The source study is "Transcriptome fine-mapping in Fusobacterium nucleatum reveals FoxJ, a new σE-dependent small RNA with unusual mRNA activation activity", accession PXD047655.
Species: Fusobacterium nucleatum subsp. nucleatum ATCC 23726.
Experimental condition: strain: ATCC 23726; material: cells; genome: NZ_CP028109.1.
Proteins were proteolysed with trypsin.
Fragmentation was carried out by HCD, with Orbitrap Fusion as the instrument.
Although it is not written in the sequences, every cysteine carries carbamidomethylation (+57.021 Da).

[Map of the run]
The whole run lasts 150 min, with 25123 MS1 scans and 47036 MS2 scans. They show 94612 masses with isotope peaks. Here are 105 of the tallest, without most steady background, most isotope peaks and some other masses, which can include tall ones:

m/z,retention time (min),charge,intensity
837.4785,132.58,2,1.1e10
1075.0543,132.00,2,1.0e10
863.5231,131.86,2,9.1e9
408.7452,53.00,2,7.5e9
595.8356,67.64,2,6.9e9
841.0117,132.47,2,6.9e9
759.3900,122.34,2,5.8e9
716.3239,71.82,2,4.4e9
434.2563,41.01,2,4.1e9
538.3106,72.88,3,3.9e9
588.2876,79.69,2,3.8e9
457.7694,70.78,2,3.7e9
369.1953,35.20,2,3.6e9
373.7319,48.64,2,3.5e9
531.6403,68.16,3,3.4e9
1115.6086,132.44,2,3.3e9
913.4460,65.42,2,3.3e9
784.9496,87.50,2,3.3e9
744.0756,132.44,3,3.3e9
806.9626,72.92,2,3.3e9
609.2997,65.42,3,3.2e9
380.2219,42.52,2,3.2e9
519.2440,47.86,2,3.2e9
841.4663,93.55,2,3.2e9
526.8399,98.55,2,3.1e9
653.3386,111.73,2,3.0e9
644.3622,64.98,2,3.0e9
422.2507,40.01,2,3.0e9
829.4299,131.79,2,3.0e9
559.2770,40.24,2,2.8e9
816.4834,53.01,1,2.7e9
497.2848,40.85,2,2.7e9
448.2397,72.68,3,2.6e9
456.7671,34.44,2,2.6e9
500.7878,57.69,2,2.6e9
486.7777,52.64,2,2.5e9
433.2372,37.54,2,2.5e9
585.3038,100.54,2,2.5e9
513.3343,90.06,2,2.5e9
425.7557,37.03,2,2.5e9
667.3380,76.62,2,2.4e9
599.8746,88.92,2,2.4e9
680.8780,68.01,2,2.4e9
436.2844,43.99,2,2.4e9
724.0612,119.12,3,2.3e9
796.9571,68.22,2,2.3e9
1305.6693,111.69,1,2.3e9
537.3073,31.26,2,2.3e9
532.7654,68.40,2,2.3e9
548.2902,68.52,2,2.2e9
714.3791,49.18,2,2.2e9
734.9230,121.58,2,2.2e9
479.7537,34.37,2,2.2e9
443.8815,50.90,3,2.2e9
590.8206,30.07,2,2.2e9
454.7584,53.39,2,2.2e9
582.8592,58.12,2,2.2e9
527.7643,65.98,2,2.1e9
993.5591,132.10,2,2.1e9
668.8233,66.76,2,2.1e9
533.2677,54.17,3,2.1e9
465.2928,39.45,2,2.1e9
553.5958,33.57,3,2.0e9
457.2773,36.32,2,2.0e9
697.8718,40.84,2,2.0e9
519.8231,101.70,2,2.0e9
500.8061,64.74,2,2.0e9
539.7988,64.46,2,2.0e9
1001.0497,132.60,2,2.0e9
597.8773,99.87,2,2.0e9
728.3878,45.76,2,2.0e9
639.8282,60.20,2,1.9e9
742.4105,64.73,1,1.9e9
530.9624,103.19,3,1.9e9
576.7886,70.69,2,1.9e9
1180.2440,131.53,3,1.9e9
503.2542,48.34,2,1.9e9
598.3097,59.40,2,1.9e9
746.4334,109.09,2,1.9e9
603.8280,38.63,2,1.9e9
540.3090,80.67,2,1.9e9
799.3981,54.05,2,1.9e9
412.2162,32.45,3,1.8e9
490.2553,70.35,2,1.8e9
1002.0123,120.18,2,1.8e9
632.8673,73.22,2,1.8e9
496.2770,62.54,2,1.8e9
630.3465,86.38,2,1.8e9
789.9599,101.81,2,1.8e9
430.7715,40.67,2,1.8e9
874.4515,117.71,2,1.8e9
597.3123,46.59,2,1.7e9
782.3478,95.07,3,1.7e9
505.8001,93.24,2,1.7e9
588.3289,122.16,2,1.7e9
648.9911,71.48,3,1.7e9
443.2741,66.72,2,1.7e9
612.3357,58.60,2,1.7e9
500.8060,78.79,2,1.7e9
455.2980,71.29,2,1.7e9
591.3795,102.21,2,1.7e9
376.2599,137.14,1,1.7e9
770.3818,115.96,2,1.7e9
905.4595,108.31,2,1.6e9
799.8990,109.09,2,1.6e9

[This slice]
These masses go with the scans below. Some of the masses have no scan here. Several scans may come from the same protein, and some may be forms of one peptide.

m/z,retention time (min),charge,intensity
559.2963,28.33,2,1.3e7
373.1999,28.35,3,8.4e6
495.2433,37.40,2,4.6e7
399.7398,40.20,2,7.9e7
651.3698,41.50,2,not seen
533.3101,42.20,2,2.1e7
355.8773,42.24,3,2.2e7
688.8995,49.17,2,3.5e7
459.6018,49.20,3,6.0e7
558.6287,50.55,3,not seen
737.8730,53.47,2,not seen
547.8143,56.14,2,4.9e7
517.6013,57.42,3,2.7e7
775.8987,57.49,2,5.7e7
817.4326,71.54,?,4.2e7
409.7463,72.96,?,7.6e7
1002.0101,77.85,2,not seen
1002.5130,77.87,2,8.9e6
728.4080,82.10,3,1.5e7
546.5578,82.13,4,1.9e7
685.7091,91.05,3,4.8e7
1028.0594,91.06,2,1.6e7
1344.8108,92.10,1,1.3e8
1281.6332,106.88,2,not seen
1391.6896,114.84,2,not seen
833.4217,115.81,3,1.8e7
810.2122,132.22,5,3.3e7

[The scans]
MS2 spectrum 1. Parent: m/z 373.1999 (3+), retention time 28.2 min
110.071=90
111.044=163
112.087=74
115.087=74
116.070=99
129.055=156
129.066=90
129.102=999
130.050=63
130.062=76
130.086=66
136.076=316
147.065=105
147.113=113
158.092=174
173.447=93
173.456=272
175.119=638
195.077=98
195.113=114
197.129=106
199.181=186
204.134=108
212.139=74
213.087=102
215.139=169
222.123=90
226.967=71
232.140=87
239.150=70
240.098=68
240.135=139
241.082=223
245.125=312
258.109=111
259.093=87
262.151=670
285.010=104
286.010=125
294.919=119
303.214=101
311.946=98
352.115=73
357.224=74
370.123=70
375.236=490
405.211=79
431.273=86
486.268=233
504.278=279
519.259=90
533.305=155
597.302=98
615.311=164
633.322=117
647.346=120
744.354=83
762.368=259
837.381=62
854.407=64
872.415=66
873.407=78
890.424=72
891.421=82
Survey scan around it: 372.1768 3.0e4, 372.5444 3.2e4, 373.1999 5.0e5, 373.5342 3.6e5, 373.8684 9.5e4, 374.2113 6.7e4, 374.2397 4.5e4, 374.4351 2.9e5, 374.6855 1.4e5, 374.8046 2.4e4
Proposed peptide: VKQEEELSR
Estimated confidence: 99%
From: Ribonuclease Y (rny, Q8RHT2)
Ions assigned:
- 175.119: y1+
- 262.151: y2+
- 375.236: y3+
- 504.278: y4+
- 633.322: y5+
- 762.368: y6+
- 890.424: y7+
- 158.092: y1-NH3+
- 245.125: y2-NH3+
- 357.224: y3-H2O+
- 486.268: y4-H2O+
- 615.311: y5-H2O+
- 744.354: y6-H2O+
- 872.415: y7-H2O+
- 112.087: immonium R-NH3
- 891.421: y7+ M+1

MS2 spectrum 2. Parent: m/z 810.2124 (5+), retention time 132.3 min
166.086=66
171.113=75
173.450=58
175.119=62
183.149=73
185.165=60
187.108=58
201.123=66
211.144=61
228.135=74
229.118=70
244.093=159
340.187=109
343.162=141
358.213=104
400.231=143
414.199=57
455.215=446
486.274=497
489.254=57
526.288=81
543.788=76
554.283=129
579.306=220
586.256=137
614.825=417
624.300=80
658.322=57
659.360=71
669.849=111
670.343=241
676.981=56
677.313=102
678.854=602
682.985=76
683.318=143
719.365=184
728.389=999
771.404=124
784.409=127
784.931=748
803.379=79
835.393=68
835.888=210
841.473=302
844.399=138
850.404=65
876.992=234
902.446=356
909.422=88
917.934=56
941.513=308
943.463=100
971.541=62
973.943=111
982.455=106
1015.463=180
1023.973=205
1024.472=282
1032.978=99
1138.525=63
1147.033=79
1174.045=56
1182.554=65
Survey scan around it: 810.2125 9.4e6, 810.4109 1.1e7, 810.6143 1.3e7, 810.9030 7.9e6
Proposed peptide: QDVINAVMAHHNEVEFETVEAILVQAADAVSASRPGAR at M+2
Estimated confidence: 90%
From: Ribonuclease Y (rny, Q8RHT2)
Ions assigned:
- 175.119: y1+
- 400.231: y4+
- 971.541: y10+
- 486.274: y10++
- 543.788: y11++
- 579.306: y12++
- 614.825: y13++
- 678.854: y14++
- 728.389: y15++
- 784.931: y16++
- 841.473: y17++
- 876.992: y18++
- 941.513: y19++
- 244.093: b2+
- 343.162: b3+
- 844.399: b15++
- 917.934: b16++
- 982.455: b17++
- 1032.978: b18++
- 1147.033: b20++
- 1182.554: b21++
- 784.409: y8-NH3+
- 669.849: y14-H2O++
- 670.343: y14-NH3++
- 624.300: b6-NH3+
- 835.393: b15-H2O++
- 835.888: b15-NH3++
- 909.422: b16-NH3++
- 973.943: b17-NH3++
- 1023.973: b18-H2O++
- 1024.472: b18-NH3++
- 1138.525: b20-NH3++
- 1174.045: b21-NH3++
- 171.113: internal AV
- 187.108: internal VS
- 201.123: internal TV
- 228.135: internal IN
- 229.118: internal EV

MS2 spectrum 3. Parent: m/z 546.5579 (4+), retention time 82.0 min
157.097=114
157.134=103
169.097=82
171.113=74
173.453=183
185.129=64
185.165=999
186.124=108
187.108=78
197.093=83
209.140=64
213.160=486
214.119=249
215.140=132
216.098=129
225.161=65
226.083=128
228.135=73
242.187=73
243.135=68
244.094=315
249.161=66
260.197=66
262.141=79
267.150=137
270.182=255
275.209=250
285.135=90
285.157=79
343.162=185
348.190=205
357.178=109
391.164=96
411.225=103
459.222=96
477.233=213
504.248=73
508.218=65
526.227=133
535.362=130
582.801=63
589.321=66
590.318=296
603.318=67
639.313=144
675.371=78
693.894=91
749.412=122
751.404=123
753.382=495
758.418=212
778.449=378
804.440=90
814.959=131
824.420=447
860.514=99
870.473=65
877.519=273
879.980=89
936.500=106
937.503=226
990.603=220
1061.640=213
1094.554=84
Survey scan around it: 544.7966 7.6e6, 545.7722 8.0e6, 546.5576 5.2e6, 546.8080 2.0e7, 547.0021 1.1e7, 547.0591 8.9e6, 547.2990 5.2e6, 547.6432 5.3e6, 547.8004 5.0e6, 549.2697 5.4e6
Proposed peptide: VLVNEIETSHAIVGGEFIKK
Estimated confidence: 99%
From: Ribonuclease Y (rny, Q8RHT2)
Ions assigned:
- 275.209: y2+
- 535.362: y4+
- 778.449: y7+
- 877.519: y8+
- 990.603: y9+
- 1061.640: y10+
- 693.894: y13++
- 758.418: y14++
- 814.959: y15++
- 936.500: y17++
- 213.160: b2+
- 749.412: y14-H2O++
- 870.473: y16-H2O++
- 751.404: b15-H2O++
- 185.165: a2+
- 214.119: internal VGG
- 226.083: internal GGE-H2O
- 244.094: internal GGE
- 343.162: internal VNE
- 357.178: internal NEI
- 391.164: internal GGEF
Probable second peptide in the scan: GVLAYLENSK (2+, m/z 547.30): b2+ 157.097, b3+ 270.182, y3+ 348.190, y4+ 477.233, y5+ 590.318, y6+ 753.382, y7+ 824.420, y8+ 937.503

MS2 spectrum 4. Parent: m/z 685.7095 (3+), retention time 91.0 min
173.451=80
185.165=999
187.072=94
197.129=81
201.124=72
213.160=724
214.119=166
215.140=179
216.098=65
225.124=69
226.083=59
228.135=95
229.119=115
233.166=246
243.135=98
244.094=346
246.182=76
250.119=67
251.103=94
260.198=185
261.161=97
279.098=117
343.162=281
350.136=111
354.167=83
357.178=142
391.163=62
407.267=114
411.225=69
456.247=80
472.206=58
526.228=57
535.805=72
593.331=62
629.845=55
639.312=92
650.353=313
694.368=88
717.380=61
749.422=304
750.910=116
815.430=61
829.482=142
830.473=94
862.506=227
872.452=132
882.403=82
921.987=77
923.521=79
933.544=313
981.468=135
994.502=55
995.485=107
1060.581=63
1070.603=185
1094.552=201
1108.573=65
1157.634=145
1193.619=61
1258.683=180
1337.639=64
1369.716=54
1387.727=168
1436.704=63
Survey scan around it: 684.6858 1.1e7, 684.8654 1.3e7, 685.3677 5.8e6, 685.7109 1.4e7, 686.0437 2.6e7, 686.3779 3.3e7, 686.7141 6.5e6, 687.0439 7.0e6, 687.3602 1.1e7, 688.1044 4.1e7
Relative to scan 3, the neutral mass is about 128.10 Da lighter. The peaks in common include scan 3's b2+. Moved by the same mass: that scan's y4+ to 407.267 (y3+ here), y7+ to 650.353 (y6+ here), y8+ to 749.422 (y7+ here), y9+ to 862.506 (y8+ here), y10+ to 933.544 (y9+ here).
Proposed peptide: VLVNEIETSHAIVGGEFIK
Estimated confidence: 99%
From: Ribonuclease Y (rny, Q8RHT2)
Ions assigned:
- 260.198: y2+
- 407.267: y3+
- 593.331: y5+
- 650.353: y6+
- 749.422: y7+
- 862.506: y8+
- 933.544: y9+
- 1070.603: y10+
- 535.805: y10++
- 1157.634: y11+
- 1258.683: y12+
- 629.845: y12++
- 1387.727: y13+
- 694.368: y13++
- 750.910: y14++
- 815.430: y15++
- 872.452: y16++
- 921.987: y17++
- 213.160: b2+
- 1193.619: b11+
- 1369.716: y13-H2O+
- 185.165: a2+
- 187.072: internal GE
- 214.119: internal VN
- 215.140: internal EI-CO
- 216.098: internal NE-CO
- 225.124: internal EI-H2O
- 226.083: internal NE-H2O
- 233.166: internal FI-CO
- 243.135: internal EI
- 244.094: internal NE
- 261.161: internal FI
- 343.162: internal VNE
- 357.178: internal NEI
- 391.163: internal GGEF
- 456.247: internal LVNE

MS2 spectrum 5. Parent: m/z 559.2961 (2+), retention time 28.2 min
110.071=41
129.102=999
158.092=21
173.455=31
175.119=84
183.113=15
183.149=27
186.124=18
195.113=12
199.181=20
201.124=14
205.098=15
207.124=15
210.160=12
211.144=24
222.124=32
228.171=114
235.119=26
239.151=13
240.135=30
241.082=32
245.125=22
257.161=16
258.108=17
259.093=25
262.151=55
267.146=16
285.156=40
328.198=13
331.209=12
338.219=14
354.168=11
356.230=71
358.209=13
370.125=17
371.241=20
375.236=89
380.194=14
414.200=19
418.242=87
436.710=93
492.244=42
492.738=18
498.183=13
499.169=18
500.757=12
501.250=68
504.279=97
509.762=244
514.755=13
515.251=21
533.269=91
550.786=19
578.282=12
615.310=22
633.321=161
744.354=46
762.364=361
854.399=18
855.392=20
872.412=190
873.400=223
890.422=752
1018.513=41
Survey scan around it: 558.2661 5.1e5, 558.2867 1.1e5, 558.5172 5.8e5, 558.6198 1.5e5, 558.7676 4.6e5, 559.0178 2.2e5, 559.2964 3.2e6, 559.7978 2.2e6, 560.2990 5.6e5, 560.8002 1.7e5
Same neutral mass as scan 1, in a different charge state and at about the same time. Shared peaks include that scan's y1+, y2+, y3+, y4+, y5+, y6+ and y7+.
Proposed peptide: VKQEEELSR
Estimated confidence: 99%
From: Ribonuclease Y (rny, Q8RHT2)
Ions assigned:
- 175.119: y1+
- 262.151: y2+
- 375.236: y3+
- 504.279: y4+
- 633.321: y5+
- 762.364: y6+
- 890.422: y7+
- 1018.513: y8+
- 509.762: y8++
- 228.171: b2+
- 356.230: b3+
- 158.092: y1-NH3+
- 245.125: y2-NH3+
- 358.209: y3-NH3+
- 615.310: y5-H2O+
- 744.354: y6-H2O+
- 872.412: y7-H2O+
- 873.400: y7-NH3+
- 436.710: y7-H2O++
- 500.757: y8-H2O++
- 501.250: y8-NH3++
- 210.160: b2-H2O+
- 211.144: b2-NH3+
- 338.219: b3-H2O+
- 550.786: prec-NH3++
- 183.113: internal LS-H2O
- 201.124: internal LS
- 241.082: internal EE-H2O
- 257.161: internal KQ
- 258.108: internal QE
- 259.093: internal EE

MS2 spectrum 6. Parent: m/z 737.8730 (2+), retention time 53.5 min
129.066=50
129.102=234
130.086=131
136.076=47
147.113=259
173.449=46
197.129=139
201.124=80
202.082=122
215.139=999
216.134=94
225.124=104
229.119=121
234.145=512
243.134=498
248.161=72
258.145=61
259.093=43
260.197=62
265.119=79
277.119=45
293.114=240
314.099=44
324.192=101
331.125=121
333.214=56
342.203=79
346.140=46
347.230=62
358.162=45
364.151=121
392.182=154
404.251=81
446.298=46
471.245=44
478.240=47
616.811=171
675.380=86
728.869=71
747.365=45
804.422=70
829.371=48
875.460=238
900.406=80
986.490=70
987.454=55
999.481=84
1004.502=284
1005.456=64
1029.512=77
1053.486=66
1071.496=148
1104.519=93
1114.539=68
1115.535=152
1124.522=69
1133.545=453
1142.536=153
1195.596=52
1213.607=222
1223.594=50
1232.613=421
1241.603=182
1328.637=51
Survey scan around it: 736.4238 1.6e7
Proposed peptide: EIVEEAERDAVSK
Estimated confidence: 99%
From: Ribonuclease Y (rny, Q8RHT2)
Ions assigned:
- 147.113: y1+
- 234.145: y2+
- 333.214: y3+
- 404.251: y4+
- 675.380: y6+
- 804.422: y7+
- 875.460: y8+
- 1004.502: y9+
- 1133.545: y10+
- 1232.613: y11+
- 616.811: y11++
- 243.134: b2+
- 342.203: b3+
- 471.245: b4+
- 1071.496: b9+
- 1142.536: b10+
- 1241.603: b11+
- 1328.637: b12+
- 129.102: y1-H2O+
- 130.086: y1-NH3+
- 216.134: y2-H2O+
- 986.490: y9-H2O+
- 1115.535: y10-H2O+
- 225.124: b2-H2O+
- 324.192: b3-H2O+
- 1053.486: b9-H2O+
- 1124.522: b10-H2O+
- 1223.594: b11-H2O+
- 215.139: a2+
- 1114.539: a10+
- 1213.607: a11+
- 728.869: prec-H2O++
- 201.124: internal VE-CO
- 229.119: internal VE
- 258.145: internal AVS
- 259.093: internal EE
- 358.162: internal VEE

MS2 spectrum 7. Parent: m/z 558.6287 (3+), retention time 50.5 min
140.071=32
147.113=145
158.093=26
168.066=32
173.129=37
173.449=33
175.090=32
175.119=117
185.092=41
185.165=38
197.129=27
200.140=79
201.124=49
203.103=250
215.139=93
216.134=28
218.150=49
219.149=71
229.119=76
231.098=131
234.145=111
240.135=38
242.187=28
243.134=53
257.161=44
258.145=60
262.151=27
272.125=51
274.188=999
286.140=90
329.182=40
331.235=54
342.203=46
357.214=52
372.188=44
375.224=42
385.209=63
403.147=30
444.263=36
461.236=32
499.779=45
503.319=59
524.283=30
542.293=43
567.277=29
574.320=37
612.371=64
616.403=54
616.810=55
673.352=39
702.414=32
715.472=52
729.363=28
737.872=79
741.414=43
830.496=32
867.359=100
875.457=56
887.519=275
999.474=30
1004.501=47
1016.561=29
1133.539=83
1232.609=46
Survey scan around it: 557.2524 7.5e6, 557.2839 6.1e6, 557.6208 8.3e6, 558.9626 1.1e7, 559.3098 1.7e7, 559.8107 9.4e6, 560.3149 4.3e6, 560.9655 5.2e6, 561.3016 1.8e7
Compared with scan 6, the neutral mass is about 199.13 Da heavier. Shared peaks include scan 6's y1+, y2+, y8+, y9+, y10+, y11+ and y11++.
Proposed peptide: AKEIVEEAERDAVSK
Estimated confidence: 99%
From: Ribonuclease Y (rny, Q8RHT2)
Ions assigned:
- 147.113: y1+
- 234.145: y2+
- 875.457: y8+
- 1004.501: y9+
- 1133.539: y10+
- 567.277: y10++
- 1232.609: y11+
- 616.810: y11++
- 673.352: y12++
- 737.872: y13++
- 200.140: b2+
- 329.182: b3+
- 216.134: y2-H2O+
- 729.363: y13-NH3++

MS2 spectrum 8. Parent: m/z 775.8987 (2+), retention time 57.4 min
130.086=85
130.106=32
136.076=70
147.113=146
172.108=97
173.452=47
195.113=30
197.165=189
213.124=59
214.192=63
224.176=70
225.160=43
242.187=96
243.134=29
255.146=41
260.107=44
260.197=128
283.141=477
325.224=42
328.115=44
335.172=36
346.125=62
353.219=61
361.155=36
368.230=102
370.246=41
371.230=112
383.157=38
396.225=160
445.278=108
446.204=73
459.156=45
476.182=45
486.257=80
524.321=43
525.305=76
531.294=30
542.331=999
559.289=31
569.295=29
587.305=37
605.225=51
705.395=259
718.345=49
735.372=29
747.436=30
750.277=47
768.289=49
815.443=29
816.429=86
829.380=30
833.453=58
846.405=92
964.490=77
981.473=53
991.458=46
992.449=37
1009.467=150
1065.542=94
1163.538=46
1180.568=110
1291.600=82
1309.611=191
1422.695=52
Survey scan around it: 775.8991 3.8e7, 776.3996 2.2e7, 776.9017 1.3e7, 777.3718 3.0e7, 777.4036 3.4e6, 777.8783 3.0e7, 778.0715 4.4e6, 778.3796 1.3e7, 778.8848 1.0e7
Proposed peptide: KIEDTMQYPGQIK
Estimated confidence: 99%
From: Ribonuclease Y (rny, Q8RHT2)
Ions assigned:
- 147.113: y1+
- 260.197: y2+
- 445.278: y4+
- 542.331: y5+
- 705.395: y6+
- 833.453: y7+
- 964.490: y8+
- 1065.542: y9+
- 1180.568: y10+
- 1309.611: y11+
- 1422.695: y12+
- 242.187: b2+
- 371.230: b3+
- 486.257: b4+
- 587.305: b5+
- 718.345: b6+
- 846.405: b7+
- 1009.467: b8+
- 1163.538: b10+
- 1291.600: b11+
- 130.086: y1-NH3+
- 370.246: y3-H2O+
- 525.305: y5-NH3+
- 816.429: y7-NH3+
- 224.176: b2-H2O+
- 225.160: b2-NH3+
- 353.219: b3-H2O+
- 569.295: b5-H2O+
- 829.380: b7-NH3+
- 991.458: b8-H2O+
- 992.449: b8-NH3+
- 214.192: a2+
- 981.473: a8+
- 243.134: internal IE
- 260.107: internal MQ
- 283.141: internal PGQ
- 328.115: internal EDT-H2O
- 346.125: internal EDT
- 361.155: internal TMQ
- 396.225: internal PGQI
- 446.204: internal QYPG
- 476.182: internal DTMQ
- 136.076: immonium Y

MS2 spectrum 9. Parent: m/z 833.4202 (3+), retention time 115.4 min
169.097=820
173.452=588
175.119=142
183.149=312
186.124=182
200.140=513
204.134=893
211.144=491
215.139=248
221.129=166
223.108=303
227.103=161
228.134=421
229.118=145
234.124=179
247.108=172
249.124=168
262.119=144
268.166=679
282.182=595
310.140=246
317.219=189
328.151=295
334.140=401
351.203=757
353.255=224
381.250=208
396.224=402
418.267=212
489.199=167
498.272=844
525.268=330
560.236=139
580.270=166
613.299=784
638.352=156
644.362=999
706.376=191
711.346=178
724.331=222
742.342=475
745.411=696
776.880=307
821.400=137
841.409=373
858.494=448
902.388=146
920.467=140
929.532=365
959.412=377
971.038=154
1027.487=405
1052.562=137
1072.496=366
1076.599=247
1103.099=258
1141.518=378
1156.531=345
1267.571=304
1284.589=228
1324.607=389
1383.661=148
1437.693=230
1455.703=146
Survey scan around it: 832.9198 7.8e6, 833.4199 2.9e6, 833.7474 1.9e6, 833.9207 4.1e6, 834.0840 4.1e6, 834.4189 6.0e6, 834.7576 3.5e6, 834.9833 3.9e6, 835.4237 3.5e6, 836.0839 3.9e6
Proposed peptide: no confident match

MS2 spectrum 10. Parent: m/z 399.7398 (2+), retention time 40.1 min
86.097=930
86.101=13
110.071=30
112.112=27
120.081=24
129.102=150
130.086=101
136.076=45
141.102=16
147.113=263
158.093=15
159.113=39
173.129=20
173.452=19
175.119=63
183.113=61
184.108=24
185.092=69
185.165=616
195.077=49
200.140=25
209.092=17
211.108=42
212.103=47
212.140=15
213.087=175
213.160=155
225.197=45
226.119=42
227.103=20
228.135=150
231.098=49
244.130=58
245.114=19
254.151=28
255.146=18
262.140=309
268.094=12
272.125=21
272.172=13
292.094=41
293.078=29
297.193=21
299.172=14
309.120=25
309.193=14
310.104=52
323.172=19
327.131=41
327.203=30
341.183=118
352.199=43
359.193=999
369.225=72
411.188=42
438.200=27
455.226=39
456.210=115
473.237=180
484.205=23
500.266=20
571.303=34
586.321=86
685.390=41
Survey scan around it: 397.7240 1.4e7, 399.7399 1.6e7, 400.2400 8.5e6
Proposed peptide: IVINPDK
Estimated confidence: 99%
From: Ribonuclease Y (rny, Q8RHT2)
Ions assigned:
- 147.113: y1+
- 262.140: y2+
- 359.193: y3+
- 473.237: y4+
- 586.321: y5+
- 685.390: y6+
- 213.160: b2+
- 129.102: y1-H2O+
- 130.086: y1-NH3+
- 244.130: y2-H2O+
- 245.114: y2-NH3+
- 341.183: y3-H2O+
- 455.226: y4-H2O+
- 456.210: y4-NH3+
- 185.165: a2+
- 184.108: internal NP-CO
- 185.092: internal PD-CO
- 200.140: internal IN-CO
- 212.103: internal NP
- 213.087: internal PD
- 228.135: internal IN
- 327.131: internal NPD
- 327.203: internal VIN
- 86.097: immonium L/I

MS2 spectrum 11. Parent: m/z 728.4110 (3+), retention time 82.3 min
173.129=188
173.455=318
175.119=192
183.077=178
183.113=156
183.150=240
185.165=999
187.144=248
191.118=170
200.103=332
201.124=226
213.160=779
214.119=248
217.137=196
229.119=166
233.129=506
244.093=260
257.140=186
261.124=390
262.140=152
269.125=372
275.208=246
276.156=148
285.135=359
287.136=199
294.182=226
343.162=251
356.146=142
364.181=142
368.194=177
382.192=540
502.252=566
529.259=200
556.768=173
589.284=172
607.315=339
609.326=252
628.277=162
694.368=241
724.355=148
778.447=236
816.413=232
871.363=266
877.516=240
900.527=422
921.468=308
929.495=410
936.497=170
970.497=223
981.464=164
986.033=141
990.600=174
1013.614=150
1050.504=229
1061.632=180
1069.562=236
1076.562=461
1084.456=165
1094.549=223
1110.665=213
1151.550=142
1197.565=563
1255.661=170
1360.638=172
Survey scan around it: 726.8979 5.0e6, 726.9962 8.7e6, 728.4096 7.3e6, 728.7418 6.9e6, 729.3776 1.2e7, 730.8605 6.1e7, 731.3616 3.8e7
The same neutral mass as scan 3, at another charge and at about the same time. The peaks in common include that scan's b2+, y2+, y7+, y8+, y9+, y10+ and y17++.
Proposed peptide: VLVNEIETSHAIVGGEFIKK
Estimated confidence: 90%
From: Ribonuclease Y (rny, Q8RHT2)
Ions assigned:
- 275.208: y2+
- 778.447: y7+
- 877.516: y8+
- 990.600: y9+
- 1061.632: y10+
- 936.497: y17++
- 986.033: y18++
- 213.160: b2+
- 816.413: b16-NH3++
- 185.165: a2+
Probable second peptide in the scan: MIHFINLSPEEK (2+, m/z 729.38): y2+ 276.156, b3+ 382.192, y4+ 502.252, b4+ 529.259, y5+ 589.284, y8+ 929.495, y9+ 1076.562

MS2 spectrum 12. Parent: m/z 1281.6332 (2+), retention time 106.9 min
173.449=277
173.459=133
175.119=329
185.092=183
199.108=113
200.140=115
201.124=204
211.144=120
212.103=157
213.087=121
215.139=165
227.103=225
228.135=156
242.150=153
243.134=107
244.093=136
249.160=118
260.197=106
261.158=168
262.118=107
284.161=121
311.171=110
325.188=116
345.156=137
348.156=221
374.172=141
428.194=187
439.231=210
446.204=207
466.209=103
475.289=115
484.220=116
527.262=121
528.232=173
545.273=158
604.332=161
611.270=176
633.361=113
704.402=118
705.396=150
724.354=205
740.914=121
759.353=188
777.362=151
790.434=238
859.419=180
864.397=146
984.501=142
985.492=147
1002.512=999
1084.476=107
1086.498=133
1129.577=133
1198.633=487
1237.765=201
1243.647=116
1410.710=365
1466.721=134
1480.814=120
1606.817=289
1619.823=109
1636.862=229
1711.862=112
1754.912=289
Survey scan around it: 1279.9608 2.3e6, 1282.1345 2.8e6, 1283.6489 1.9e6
Proposed peptide: GGFTTVMTMPNLNPVPDSVETLNK
Estimated confidence: 90%
From: Dihydroorotase (pyrC, Q8RG88)
Ions assigned:
- 261.158: y2+
- 475.289: y4+
- 604.332: y5+
- 790.434: y7+
- 1002.512: y9+
- 1198.633: y11+
- 1636.862: y15+
- 262.118: b3+
- 984.501: y9-H2O+
- 985.492: y9-NH3+
- 1619.823: y15-NH3+
- 345.156: b4-H2O+
- 446.204: b5-H2O+
- 545.273: b6-H2O+
- 777.362: b8-H2O+
- 311.171: internal NPV
- 325.188: internal PNL
- 439.231: internal PNLN
- 528.232: internal PDSVE

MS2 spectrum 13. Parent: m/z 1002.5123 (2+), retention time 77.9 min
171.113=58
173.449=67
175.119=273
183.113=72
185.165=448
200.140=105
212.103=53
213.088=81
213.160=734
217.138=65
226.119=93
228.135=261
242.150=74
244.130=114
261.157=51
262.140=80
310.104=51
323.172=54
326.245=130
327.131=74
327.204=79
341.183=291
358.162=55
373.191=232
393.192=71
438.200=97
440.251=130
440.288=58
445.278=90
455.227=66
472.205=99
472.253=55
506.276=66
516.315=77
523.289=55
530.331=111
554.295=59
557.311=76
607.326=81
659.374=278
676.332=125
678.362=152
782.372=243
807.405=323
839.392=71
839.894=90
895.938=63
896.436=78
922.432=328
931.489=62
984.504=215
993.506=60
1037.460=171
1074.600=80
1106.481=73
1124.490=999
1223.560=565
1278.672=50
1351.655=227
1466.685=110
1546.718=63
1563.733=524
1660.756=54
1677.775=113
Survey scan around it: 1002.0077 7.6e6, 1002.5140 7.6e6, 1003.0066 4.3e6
Proposed peptide: IVINPDKVSDDEATLMSR at M+1
Estimated confidence: 99%
From: Ribonuclease Y (rny, Q8RHT2)
Ions assigned:
- 175.119: y1+
- 393.192: y3+
- 506.276: y4+
- 607.326: y5+
- 678.362: y6+
- 807.405: y7+
- 922.432: y8+
- 1037.460: y9+
- 1124.490: y10+
- 1223.560: y11+
- 1351.655: y12+
- 676.332: y12++
- 1466.685: y13+
- 1563.733: y14+
- 782.372: y14++
- 1677.775: y15+
- 839.392: y15++
- 895.938: y16++
- 213.160: b2+
- 326.245: b3+
- 440.288: b4+
- 1106.481: y10-H2O+
- 1546.718: y14-NH3+
- 1660.756: y15-NH3+
- 185.165: a2+
- 993.506: prec-NH3++
- 200.140: internal IN-CO
- 212.103: internal NP
- 213.088: internal PD
- 228.135: internal IN
- 244.130: internal DK
- 327.131: internal NPD
- 327.204: internal VIN
- 341.183: internal PDK
- 440.251: internal PDKV
- 455.227: internal NPDK
- 839.894: y15++ M+1
- 896.436: y16++ M+1

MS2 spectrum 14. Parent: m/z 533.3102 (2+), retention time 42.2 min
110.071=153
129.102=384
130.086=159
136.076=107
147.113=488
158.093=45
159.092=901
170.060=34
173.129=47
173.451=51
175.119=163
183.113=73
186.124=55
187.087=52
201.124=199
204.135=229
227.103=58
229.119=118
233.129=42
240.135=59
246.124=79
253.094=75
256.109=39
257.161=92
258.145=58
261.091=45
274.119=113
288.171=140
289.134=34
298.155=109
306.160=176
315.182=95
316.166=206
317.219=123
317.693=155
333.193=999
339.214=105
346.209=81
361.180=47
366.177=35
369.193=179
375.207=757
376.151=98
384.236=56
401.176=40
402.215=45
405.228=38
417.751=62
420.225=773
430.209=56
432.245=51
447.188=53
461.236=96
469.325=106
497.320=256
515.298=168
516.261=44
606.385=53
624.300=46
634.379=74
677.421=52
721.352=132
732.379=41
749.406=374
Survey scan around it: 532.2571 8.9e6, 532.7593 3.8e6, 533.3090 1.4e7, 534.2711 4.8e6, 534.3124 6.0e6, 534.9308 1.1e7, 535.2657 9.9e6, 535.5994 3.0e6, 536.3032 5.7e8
Proposed peptide: RGGLLHDIGK
Estimated confidence: 99%
From: Ribonuclease Y (rny, Q8RHT2)
Ions assigned:
- 147.113: y1+
- 204.135: y2+
- 317.219: y3+
- 432.245: y4+
- 384.236: b4+
- 497.320: b5+
- 634.379: b6+
- 317.693: b6++
- 749.406: b7+
- 375.207: b7++
- 129.102: y1-H2O+
- 130.086: y1-NH3+
- 186.124: y2-H2O+
- 732.379: b7-NH3+
- 469.325: a5+
- 606.385: a6+
- 366.177: internal LHD
- 110.071: immonium H
Probable second peptide in the scan: LDNPYDAQK (2+, m/z 532.26): b2+ 229.119, y3+ 346.209, y4+ 461.236, y5+ 624.300, y6+ 721.352

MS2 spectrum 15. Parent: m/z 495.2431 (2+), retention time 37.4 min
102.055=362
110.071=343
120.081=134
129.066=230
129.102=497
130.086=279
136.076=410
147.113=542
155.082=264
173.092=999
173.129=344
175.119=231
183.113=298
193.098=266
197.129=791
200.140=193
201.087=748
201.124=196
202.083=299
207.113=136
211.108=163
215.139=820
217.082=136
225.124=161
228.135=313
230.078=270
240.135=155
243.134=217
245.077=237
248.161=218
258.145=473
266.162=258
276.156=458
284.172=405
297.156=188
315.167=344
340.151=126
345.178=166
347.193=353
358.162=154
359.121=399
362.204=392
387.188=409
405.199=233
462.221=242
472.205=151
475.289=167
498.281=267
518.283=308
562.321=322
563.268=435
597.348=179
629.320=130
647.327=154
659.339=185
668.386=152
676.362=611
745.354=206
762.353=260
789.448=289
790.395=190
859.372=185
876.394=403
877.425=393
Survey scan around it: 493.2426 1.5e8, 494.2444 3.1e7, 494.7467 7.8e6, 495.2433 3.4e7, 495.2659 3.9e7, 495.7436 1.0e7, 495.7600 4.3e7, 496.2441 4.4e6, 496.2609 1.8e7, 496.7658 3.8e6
Proposed peptide: INDELEEK
Estimated confidence: 99%
From: Ribonuclease Y (rny, Q8RHT2)
Ions assigned:
- 147.113: y1+
- 276.156: y2+
- 405.199: y3+
- 518.283: y4+
- 647.327: y5+
- 762.353: y6+
- 876.394: y7+
- 228.135: b2+
- 472.205: b4+
- 129.102: y1-H2O+
- 130.086: y1-NH3+
- 258.145: y2-H2O+
- 387.188: y3-H2O+
- 629.320: y5-H2O+
- 859.372: y7-NH3+
- 211.108: b2-NH3+
- 200.140: a2+
- 315.167: a3+
- 340.151: internal DEL-H2O
- 358.162: internal DEL
- 359.121: internal NDE
- 102.055: immonium E
Probable second peptide in the scan: ISNLTDAEK (2+, m/z 495.76): b2+ 201.124, y3+ 347.193, y4+ 462.221, y5+ 563.268, y7+ 790.395, y8+ 877.425

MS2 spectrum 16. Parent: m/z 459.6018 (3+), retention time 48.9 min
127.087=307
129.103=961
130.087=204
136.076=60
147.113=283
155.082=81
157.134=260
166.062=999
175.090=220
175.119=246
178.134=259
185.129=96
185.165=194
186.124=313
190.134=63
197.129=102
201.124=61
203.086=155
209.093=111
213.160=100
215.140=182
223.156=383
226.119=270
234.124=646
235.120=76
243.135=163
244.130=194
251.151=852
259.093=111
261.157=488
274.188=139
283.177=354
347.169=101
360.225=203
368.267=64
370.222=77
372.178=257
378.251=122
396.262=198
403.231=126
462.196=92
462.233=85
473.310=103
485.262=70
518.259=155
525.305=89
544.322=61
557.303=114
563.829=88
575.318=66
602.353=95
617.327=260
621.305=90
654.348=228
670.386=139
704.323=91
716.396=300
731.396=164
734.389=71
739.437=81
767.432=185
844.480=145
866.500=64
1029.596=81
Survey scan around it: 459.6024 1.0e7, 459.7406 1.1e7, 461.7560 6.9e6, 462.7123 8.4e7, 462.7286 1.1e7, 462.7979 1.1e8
Proposed peptide: IHPGKIEEIVNK
Estimated confidence: 99%
From: Ribonuclease Y (rny, Q8RHT2)
Ions assigned:
- 147.113: y1+
- 261.157: y2+
- 360.225: y3+
- 473.310: y4+
- 602.353: y5+
- 731.396: y6+
- 844.480: y7+
- 1029.596: y9+
- 563.829: y10++
- 251.151: b2+
- 129.103: y1-H2O+
- 130.087: y1-NH3+
- 244.130: y2-NH3+
- 223.156: a2+
- 283.177: internal PGK
- 372.178: internal IEE
- 396.262: internal PGKI
- 485.262: internal IEEI
- 525.305: internal PGKIE
- 654.348: internal PGKIEE

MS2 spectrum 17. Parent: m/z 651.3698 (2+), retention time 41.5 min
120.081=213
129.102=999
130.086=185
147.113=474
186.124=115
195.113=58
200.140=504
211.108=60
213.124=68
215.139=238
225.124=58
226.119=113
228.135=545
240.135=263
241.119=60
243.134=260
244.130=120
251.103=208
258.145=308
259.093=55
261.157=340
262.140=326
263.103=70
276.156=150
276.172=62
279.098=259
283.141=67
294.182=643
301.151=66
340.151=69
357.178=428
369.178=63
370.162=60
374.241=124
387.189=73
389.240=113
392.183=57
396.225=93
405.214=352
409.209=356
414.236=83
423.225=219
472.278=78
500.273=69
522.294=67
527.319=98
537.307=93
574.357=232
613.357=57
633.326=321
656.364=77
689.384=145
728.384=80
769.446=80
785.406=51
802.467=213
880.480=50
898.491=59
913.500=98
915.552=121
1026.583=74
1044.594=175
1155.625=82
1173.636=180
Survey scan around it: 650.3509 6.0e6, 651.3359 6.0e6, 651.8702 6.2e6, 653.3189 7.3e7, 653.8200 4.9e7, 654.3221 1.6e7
Proposed peptide: KEEILDGKIEK
Estimated confidence: 99%
From: Ribonuclease Y (rny, Q8RHT2)
Ions assigned:
- 147.113: y1+
- 276.156: y2+
- 389.240: y3+
- 574.357: y5+
- 689.384: y6+
- 802.467: y7+
- 915.552: y8+
- 1044.594: y9+
- 1173.636: y10+
- 258.145: b2+
- 387.189: b3+
- 500.273: b4+
- 613.357: b5+
- 728.384: b6+
- 785.406: b7+
- 913.500: b8+
- 1026.583: b9+
- 1155.625: b10+
- 129.102: y1-H2O+
- 130.086: y1-NH3+
- 240.135: b2-H2O+
- 241.119: b2-NH3+
- 369.178: b3-H2O+
- 370.162: b3-NH3+
- 472.278: a4+
- 301.151: internal DGK
- 414.236: internal LDGK

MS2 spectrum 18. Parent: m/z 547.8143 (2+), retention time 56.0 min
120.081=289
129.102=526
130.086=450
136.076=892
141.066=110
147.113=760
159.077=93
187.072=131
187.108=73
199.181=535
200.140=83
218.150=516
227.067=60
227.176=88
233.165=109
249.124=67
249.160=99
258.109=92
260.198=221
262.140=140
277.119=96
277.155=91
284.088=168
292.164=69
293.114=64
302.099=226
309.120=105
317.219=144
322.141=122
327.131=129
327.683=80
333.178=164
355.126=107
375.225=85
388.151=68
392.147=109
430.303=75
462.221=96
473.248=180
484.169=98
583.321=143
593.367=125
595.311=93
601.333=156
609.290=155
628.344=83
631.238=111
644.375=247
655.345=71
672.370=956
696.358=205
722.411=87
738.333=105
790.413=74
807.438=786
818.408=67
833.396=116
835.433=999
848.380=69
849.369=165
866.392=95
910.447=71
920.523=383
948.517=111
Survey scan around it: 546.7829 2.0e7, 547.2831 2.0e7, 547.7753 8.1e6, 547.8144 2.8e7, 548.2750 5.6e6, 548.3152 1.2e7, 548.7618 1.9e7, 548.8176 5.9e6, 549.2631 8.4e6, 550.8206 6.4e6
Proposed peptide: RETLTAYIK
Estimated confidence: 99%
From: Ribonuclease Y (rny, Q8RHT2)
Ions assigned:
- 147.113: y1+
- 260.198: y2+
- 601.333: b5+
- 672.370: b6+
- 835.433: b7+
- 948.517: b8+
- 129.102: y1-H2O+
- 130.086: y1-NH3+
- 583.321: b5-H2O+
- 292.164: b5-H2O++
- 655.345: b6-NH3+
- 327.683: b6-H2O++
- 818.408: b7-NH3+
- 644.375: a6+
- 807.438: a7+
- 920.523: a8+
- 249.160: internal YI-CO
- 277.155: internal YI
- 136.076: immonium Y
Probable second peptide in the scan: IIQEFEDAK (2+, m/z 546.78): y2+ 218.150, b2+ 227.176, y3+ 333.178, y4+ 462.221, y5+ 609.290, y6+ 738.333, y7+ 866.392

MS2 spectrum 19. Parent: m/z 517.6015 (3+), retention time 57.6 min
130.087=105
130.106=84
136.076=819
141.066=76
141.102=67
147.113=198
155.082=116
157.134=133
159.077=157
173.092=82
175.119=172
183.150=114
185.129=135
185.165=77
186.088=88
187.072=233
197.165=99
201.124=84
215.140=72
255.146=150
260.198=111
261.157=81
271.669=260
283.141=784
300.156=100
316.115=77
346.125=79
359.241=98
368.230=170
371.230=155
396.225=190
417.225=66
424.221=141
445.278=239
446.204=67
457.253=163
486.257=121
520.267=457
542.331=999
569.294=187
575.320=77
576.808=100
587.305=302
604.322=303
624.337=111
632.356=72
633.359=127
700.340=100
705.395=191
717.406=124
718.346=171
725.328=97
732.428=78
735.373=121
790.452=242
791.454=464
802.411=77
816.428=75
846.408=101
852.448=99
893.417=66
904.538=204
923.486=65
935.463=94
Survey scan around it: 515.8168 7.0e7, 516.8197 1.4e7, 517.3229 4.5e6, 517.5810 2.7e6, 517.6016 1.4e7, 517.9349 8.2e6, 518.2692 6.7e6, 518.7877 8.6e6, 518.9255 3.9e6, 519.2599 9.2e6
The same neutral mass as scan 8, at another charge and at about the same time. The peaks in common include that scan's b5+, b6+, b7+, y1+, y2+, y4+, y5+ and y6+.
Proposed peptide: KIEDTMQYPGQIK
Estimated confidence: 99%
From: Ribonuclease Y (rny, Q8RHT2)
Ions assigned:
- 147.113: y1+
- 260.198: y2+
- 445.278: y4+
- 542.331: y5+
- 271.669: y5++
- 705.395: y6+
- 371.230: b3+
- 486.257: b4+
- 587.305: b5+
- 718.346: b6+
- 846.408: b7+
- 130.087: y1-NH3+
- 816.428: y7-NH3+
- 569.294: b5-H2O+
- 700.340: b6-H2O+
- 283.141: internal PGQ
- 346.125: internal EDT
- 396.225: internal PGQI
- 446.204: internal QYPG
- 136.076: immonium Y

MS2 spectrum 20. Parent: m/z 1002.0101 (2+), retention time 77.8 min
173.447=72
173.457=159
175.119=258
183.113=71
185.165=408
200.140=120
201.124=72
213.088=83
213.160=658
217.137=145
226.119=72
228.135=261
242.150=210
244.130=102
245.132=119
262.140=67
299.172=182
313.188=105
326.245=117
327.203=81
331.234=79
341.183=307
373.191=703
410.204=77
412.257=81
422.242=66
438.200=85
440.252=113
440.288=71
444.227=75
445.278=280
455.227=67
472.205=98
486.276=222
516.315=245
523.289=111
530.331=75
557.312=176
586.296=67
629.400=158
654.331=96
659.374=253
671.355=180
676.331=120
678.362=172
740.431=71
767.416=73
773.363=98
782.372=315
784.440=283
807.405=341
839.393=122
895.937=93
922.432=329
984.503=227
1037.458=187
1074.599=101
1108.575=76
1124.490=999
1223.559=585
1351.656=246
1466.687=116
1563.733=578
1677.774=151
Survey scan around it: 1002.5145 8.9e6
Against scan 10, this peptide measures about 1204.54 Da heavier. Recurring here: scan 10's b2+. Moved by the same mass: that scan's y1+ to 1351.656 (y12+ here), y2+ to 1466.687 (y13+ here), y3+ to 1563.733 (y14+ here), y4+ to 1677.774 (y15+ here).
Proposed peptide: IVINPDKVSDDEATLMSR
Estimated confidence: 99%
From: Ribonuclease Y (rny, Q8RHT2)
Ions assigned:
- 175.119: y1+
- 678.362: y6+
- 807.405: y7+
- 922.432: y8+
- 1037.458: y9+
- 1124.490: y10+
- 1223.559: y11+
- 1351.656: y12+
- 676.331: y12++
- 1466.687: y13+
- 1563.733: y14+
- 782.372: y14++
- 1677.774: y15+
- 839.393: y15++
- 895.937: y16++
- 213.160: b2+
- 326.245: b3+
- 440.288: b4+
- 773.363: y14-H2O++
- 654.331: b12-H2O++
- 185.165: a2+
- 200.140: internal IN-CO
- 213.088: internal PD
- 217.137: internal LM-CO
- 228.135: internal IN
- 244.130: internal DK
- 245.132: internal LM
- 327.203: internal VIN
- 341.183: internal PDK
- 440.252: internal PDKV
- 455.227: internal NPDK

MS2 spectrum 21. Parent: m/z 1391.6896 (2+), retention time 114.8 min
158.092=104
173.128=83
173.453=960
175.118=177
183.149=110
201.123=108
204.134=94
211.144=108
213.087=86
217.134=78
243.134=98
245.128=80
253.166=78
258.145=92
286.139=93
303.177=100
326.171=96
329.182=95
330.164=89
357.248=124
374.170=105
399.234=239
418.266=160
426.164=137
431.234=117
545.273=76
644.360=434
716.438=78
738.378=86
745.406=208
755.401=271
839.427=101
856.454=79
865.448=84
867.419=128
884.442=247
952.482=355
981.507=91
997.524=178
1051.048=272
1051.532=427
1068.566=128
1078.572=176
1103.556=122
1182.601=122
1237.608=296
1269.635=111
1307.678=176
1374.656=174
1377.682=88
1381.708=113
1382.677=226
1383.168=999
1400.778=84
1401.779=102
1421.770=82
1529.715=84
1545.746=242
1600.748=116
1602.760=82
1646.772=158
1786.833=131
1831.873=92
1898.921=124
Proposed peptide: RLENLEEIANSFEGVESSYAIQAGR
Estimated confidence: 99%
From: Ribonuclease Y (rny, Q8RHT2)
Ions assigned:
- 175.118: y1+
- 303.177: y3+
- 431.234: y4+
- 865.448: y8+
- 952.482: y9+
- 1237.608: y12+
- 1600.748: y15+
- 1898.921: y18+
- 399.234: b3+
- 755.401: b6+
- 884.442: b7+
- 997.524: b8+
- 1068.566: b9+
- 1182.601: b10+
- 1269.635: b11+
- 1545.746: b13+
- 1602.760: b14+
- 158.092: y1-NH3+
- 253.166: b2-NH3+
- 738.378: b6-NH3+
- 867.419: b7-NH3+
- 1051.532: b9-NH3+
- 1382.677: prec-H2O++
- 1383.168: prec-NH3++
- 243.134: internal LE
- 286.139: internal EGV

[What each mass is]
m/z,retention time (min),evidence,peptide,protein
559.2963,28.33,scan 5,VKQEEELSR,rny
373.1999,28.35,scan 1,VKQEEELSR,rny
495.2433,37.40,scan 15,INDELEEK,rny
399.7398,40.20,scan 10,IVINPDK,rny
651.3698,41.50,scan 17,KEEILDGKIEK,rny
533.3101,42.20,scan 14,RGGLLHDIGK,rny
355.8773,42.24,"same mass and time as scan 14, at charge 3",RGGLLHDIGK,rny
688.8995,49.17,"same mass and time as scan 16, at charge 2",IHPGKIEEIVNK,rny
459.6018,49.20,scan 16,IHPGKIEEIVNK,rny
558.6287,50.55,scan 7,AKEIVEEAERDAVSK,rny
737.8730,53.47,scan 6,EIVEEAERDAVSK,rny
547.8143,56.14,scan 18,RETLTAYIK,rny
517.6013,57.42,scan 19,KIEDTMQYPGQIK,rny
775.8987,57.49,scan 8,KIEDTMQYPGQIK,rny
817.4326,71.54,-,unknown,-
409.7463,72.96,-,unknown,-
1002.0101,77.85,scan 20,IVINPDKVSDDEATLMSR,rny
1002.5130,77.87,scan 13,IVINPDKVSDDEATLMSR at M+1,rny
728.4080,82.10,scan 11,VLVNEIETSHAIVGGEFIKK,rny
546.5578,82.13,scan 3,VLVNEIETSHAIVGGEFIKK,rny
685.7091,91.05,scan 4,VLVNEIETSHAIVGGEFIK,rny
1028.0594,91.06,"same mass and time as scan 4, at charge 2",VLVNEIETSHAIVGGEFIK,rny
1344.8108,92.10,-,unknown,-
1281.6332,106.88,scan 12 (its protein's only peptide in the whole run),GGFTTVMTMPNLNPVPDSVETLNK,pyrC (rests on one peptide)
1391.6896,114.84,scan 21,RLENLEEIANSFEGVESSYAIQAGR,rny
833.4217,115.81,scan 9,unknown,-
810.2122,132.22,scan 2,QDVINAVMAHHNEVEFETVEAILVQAADAVSASRPGAR at M+2,rny

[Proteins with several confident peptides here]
- Scans 1, 2, 3, 4, 5, 6, 7, 8, 10, 11, 13, 14, 15, 16, 17, 18, 19, 20 and 21: 15 peptides of Ribonuclease Y (rny, Q8RHT2). These scans cover residues 35-49, 89-99, 110-117, 126-134, 267-278, 351-380, 385-456, 460-477 and 482-494 of its 508 residues.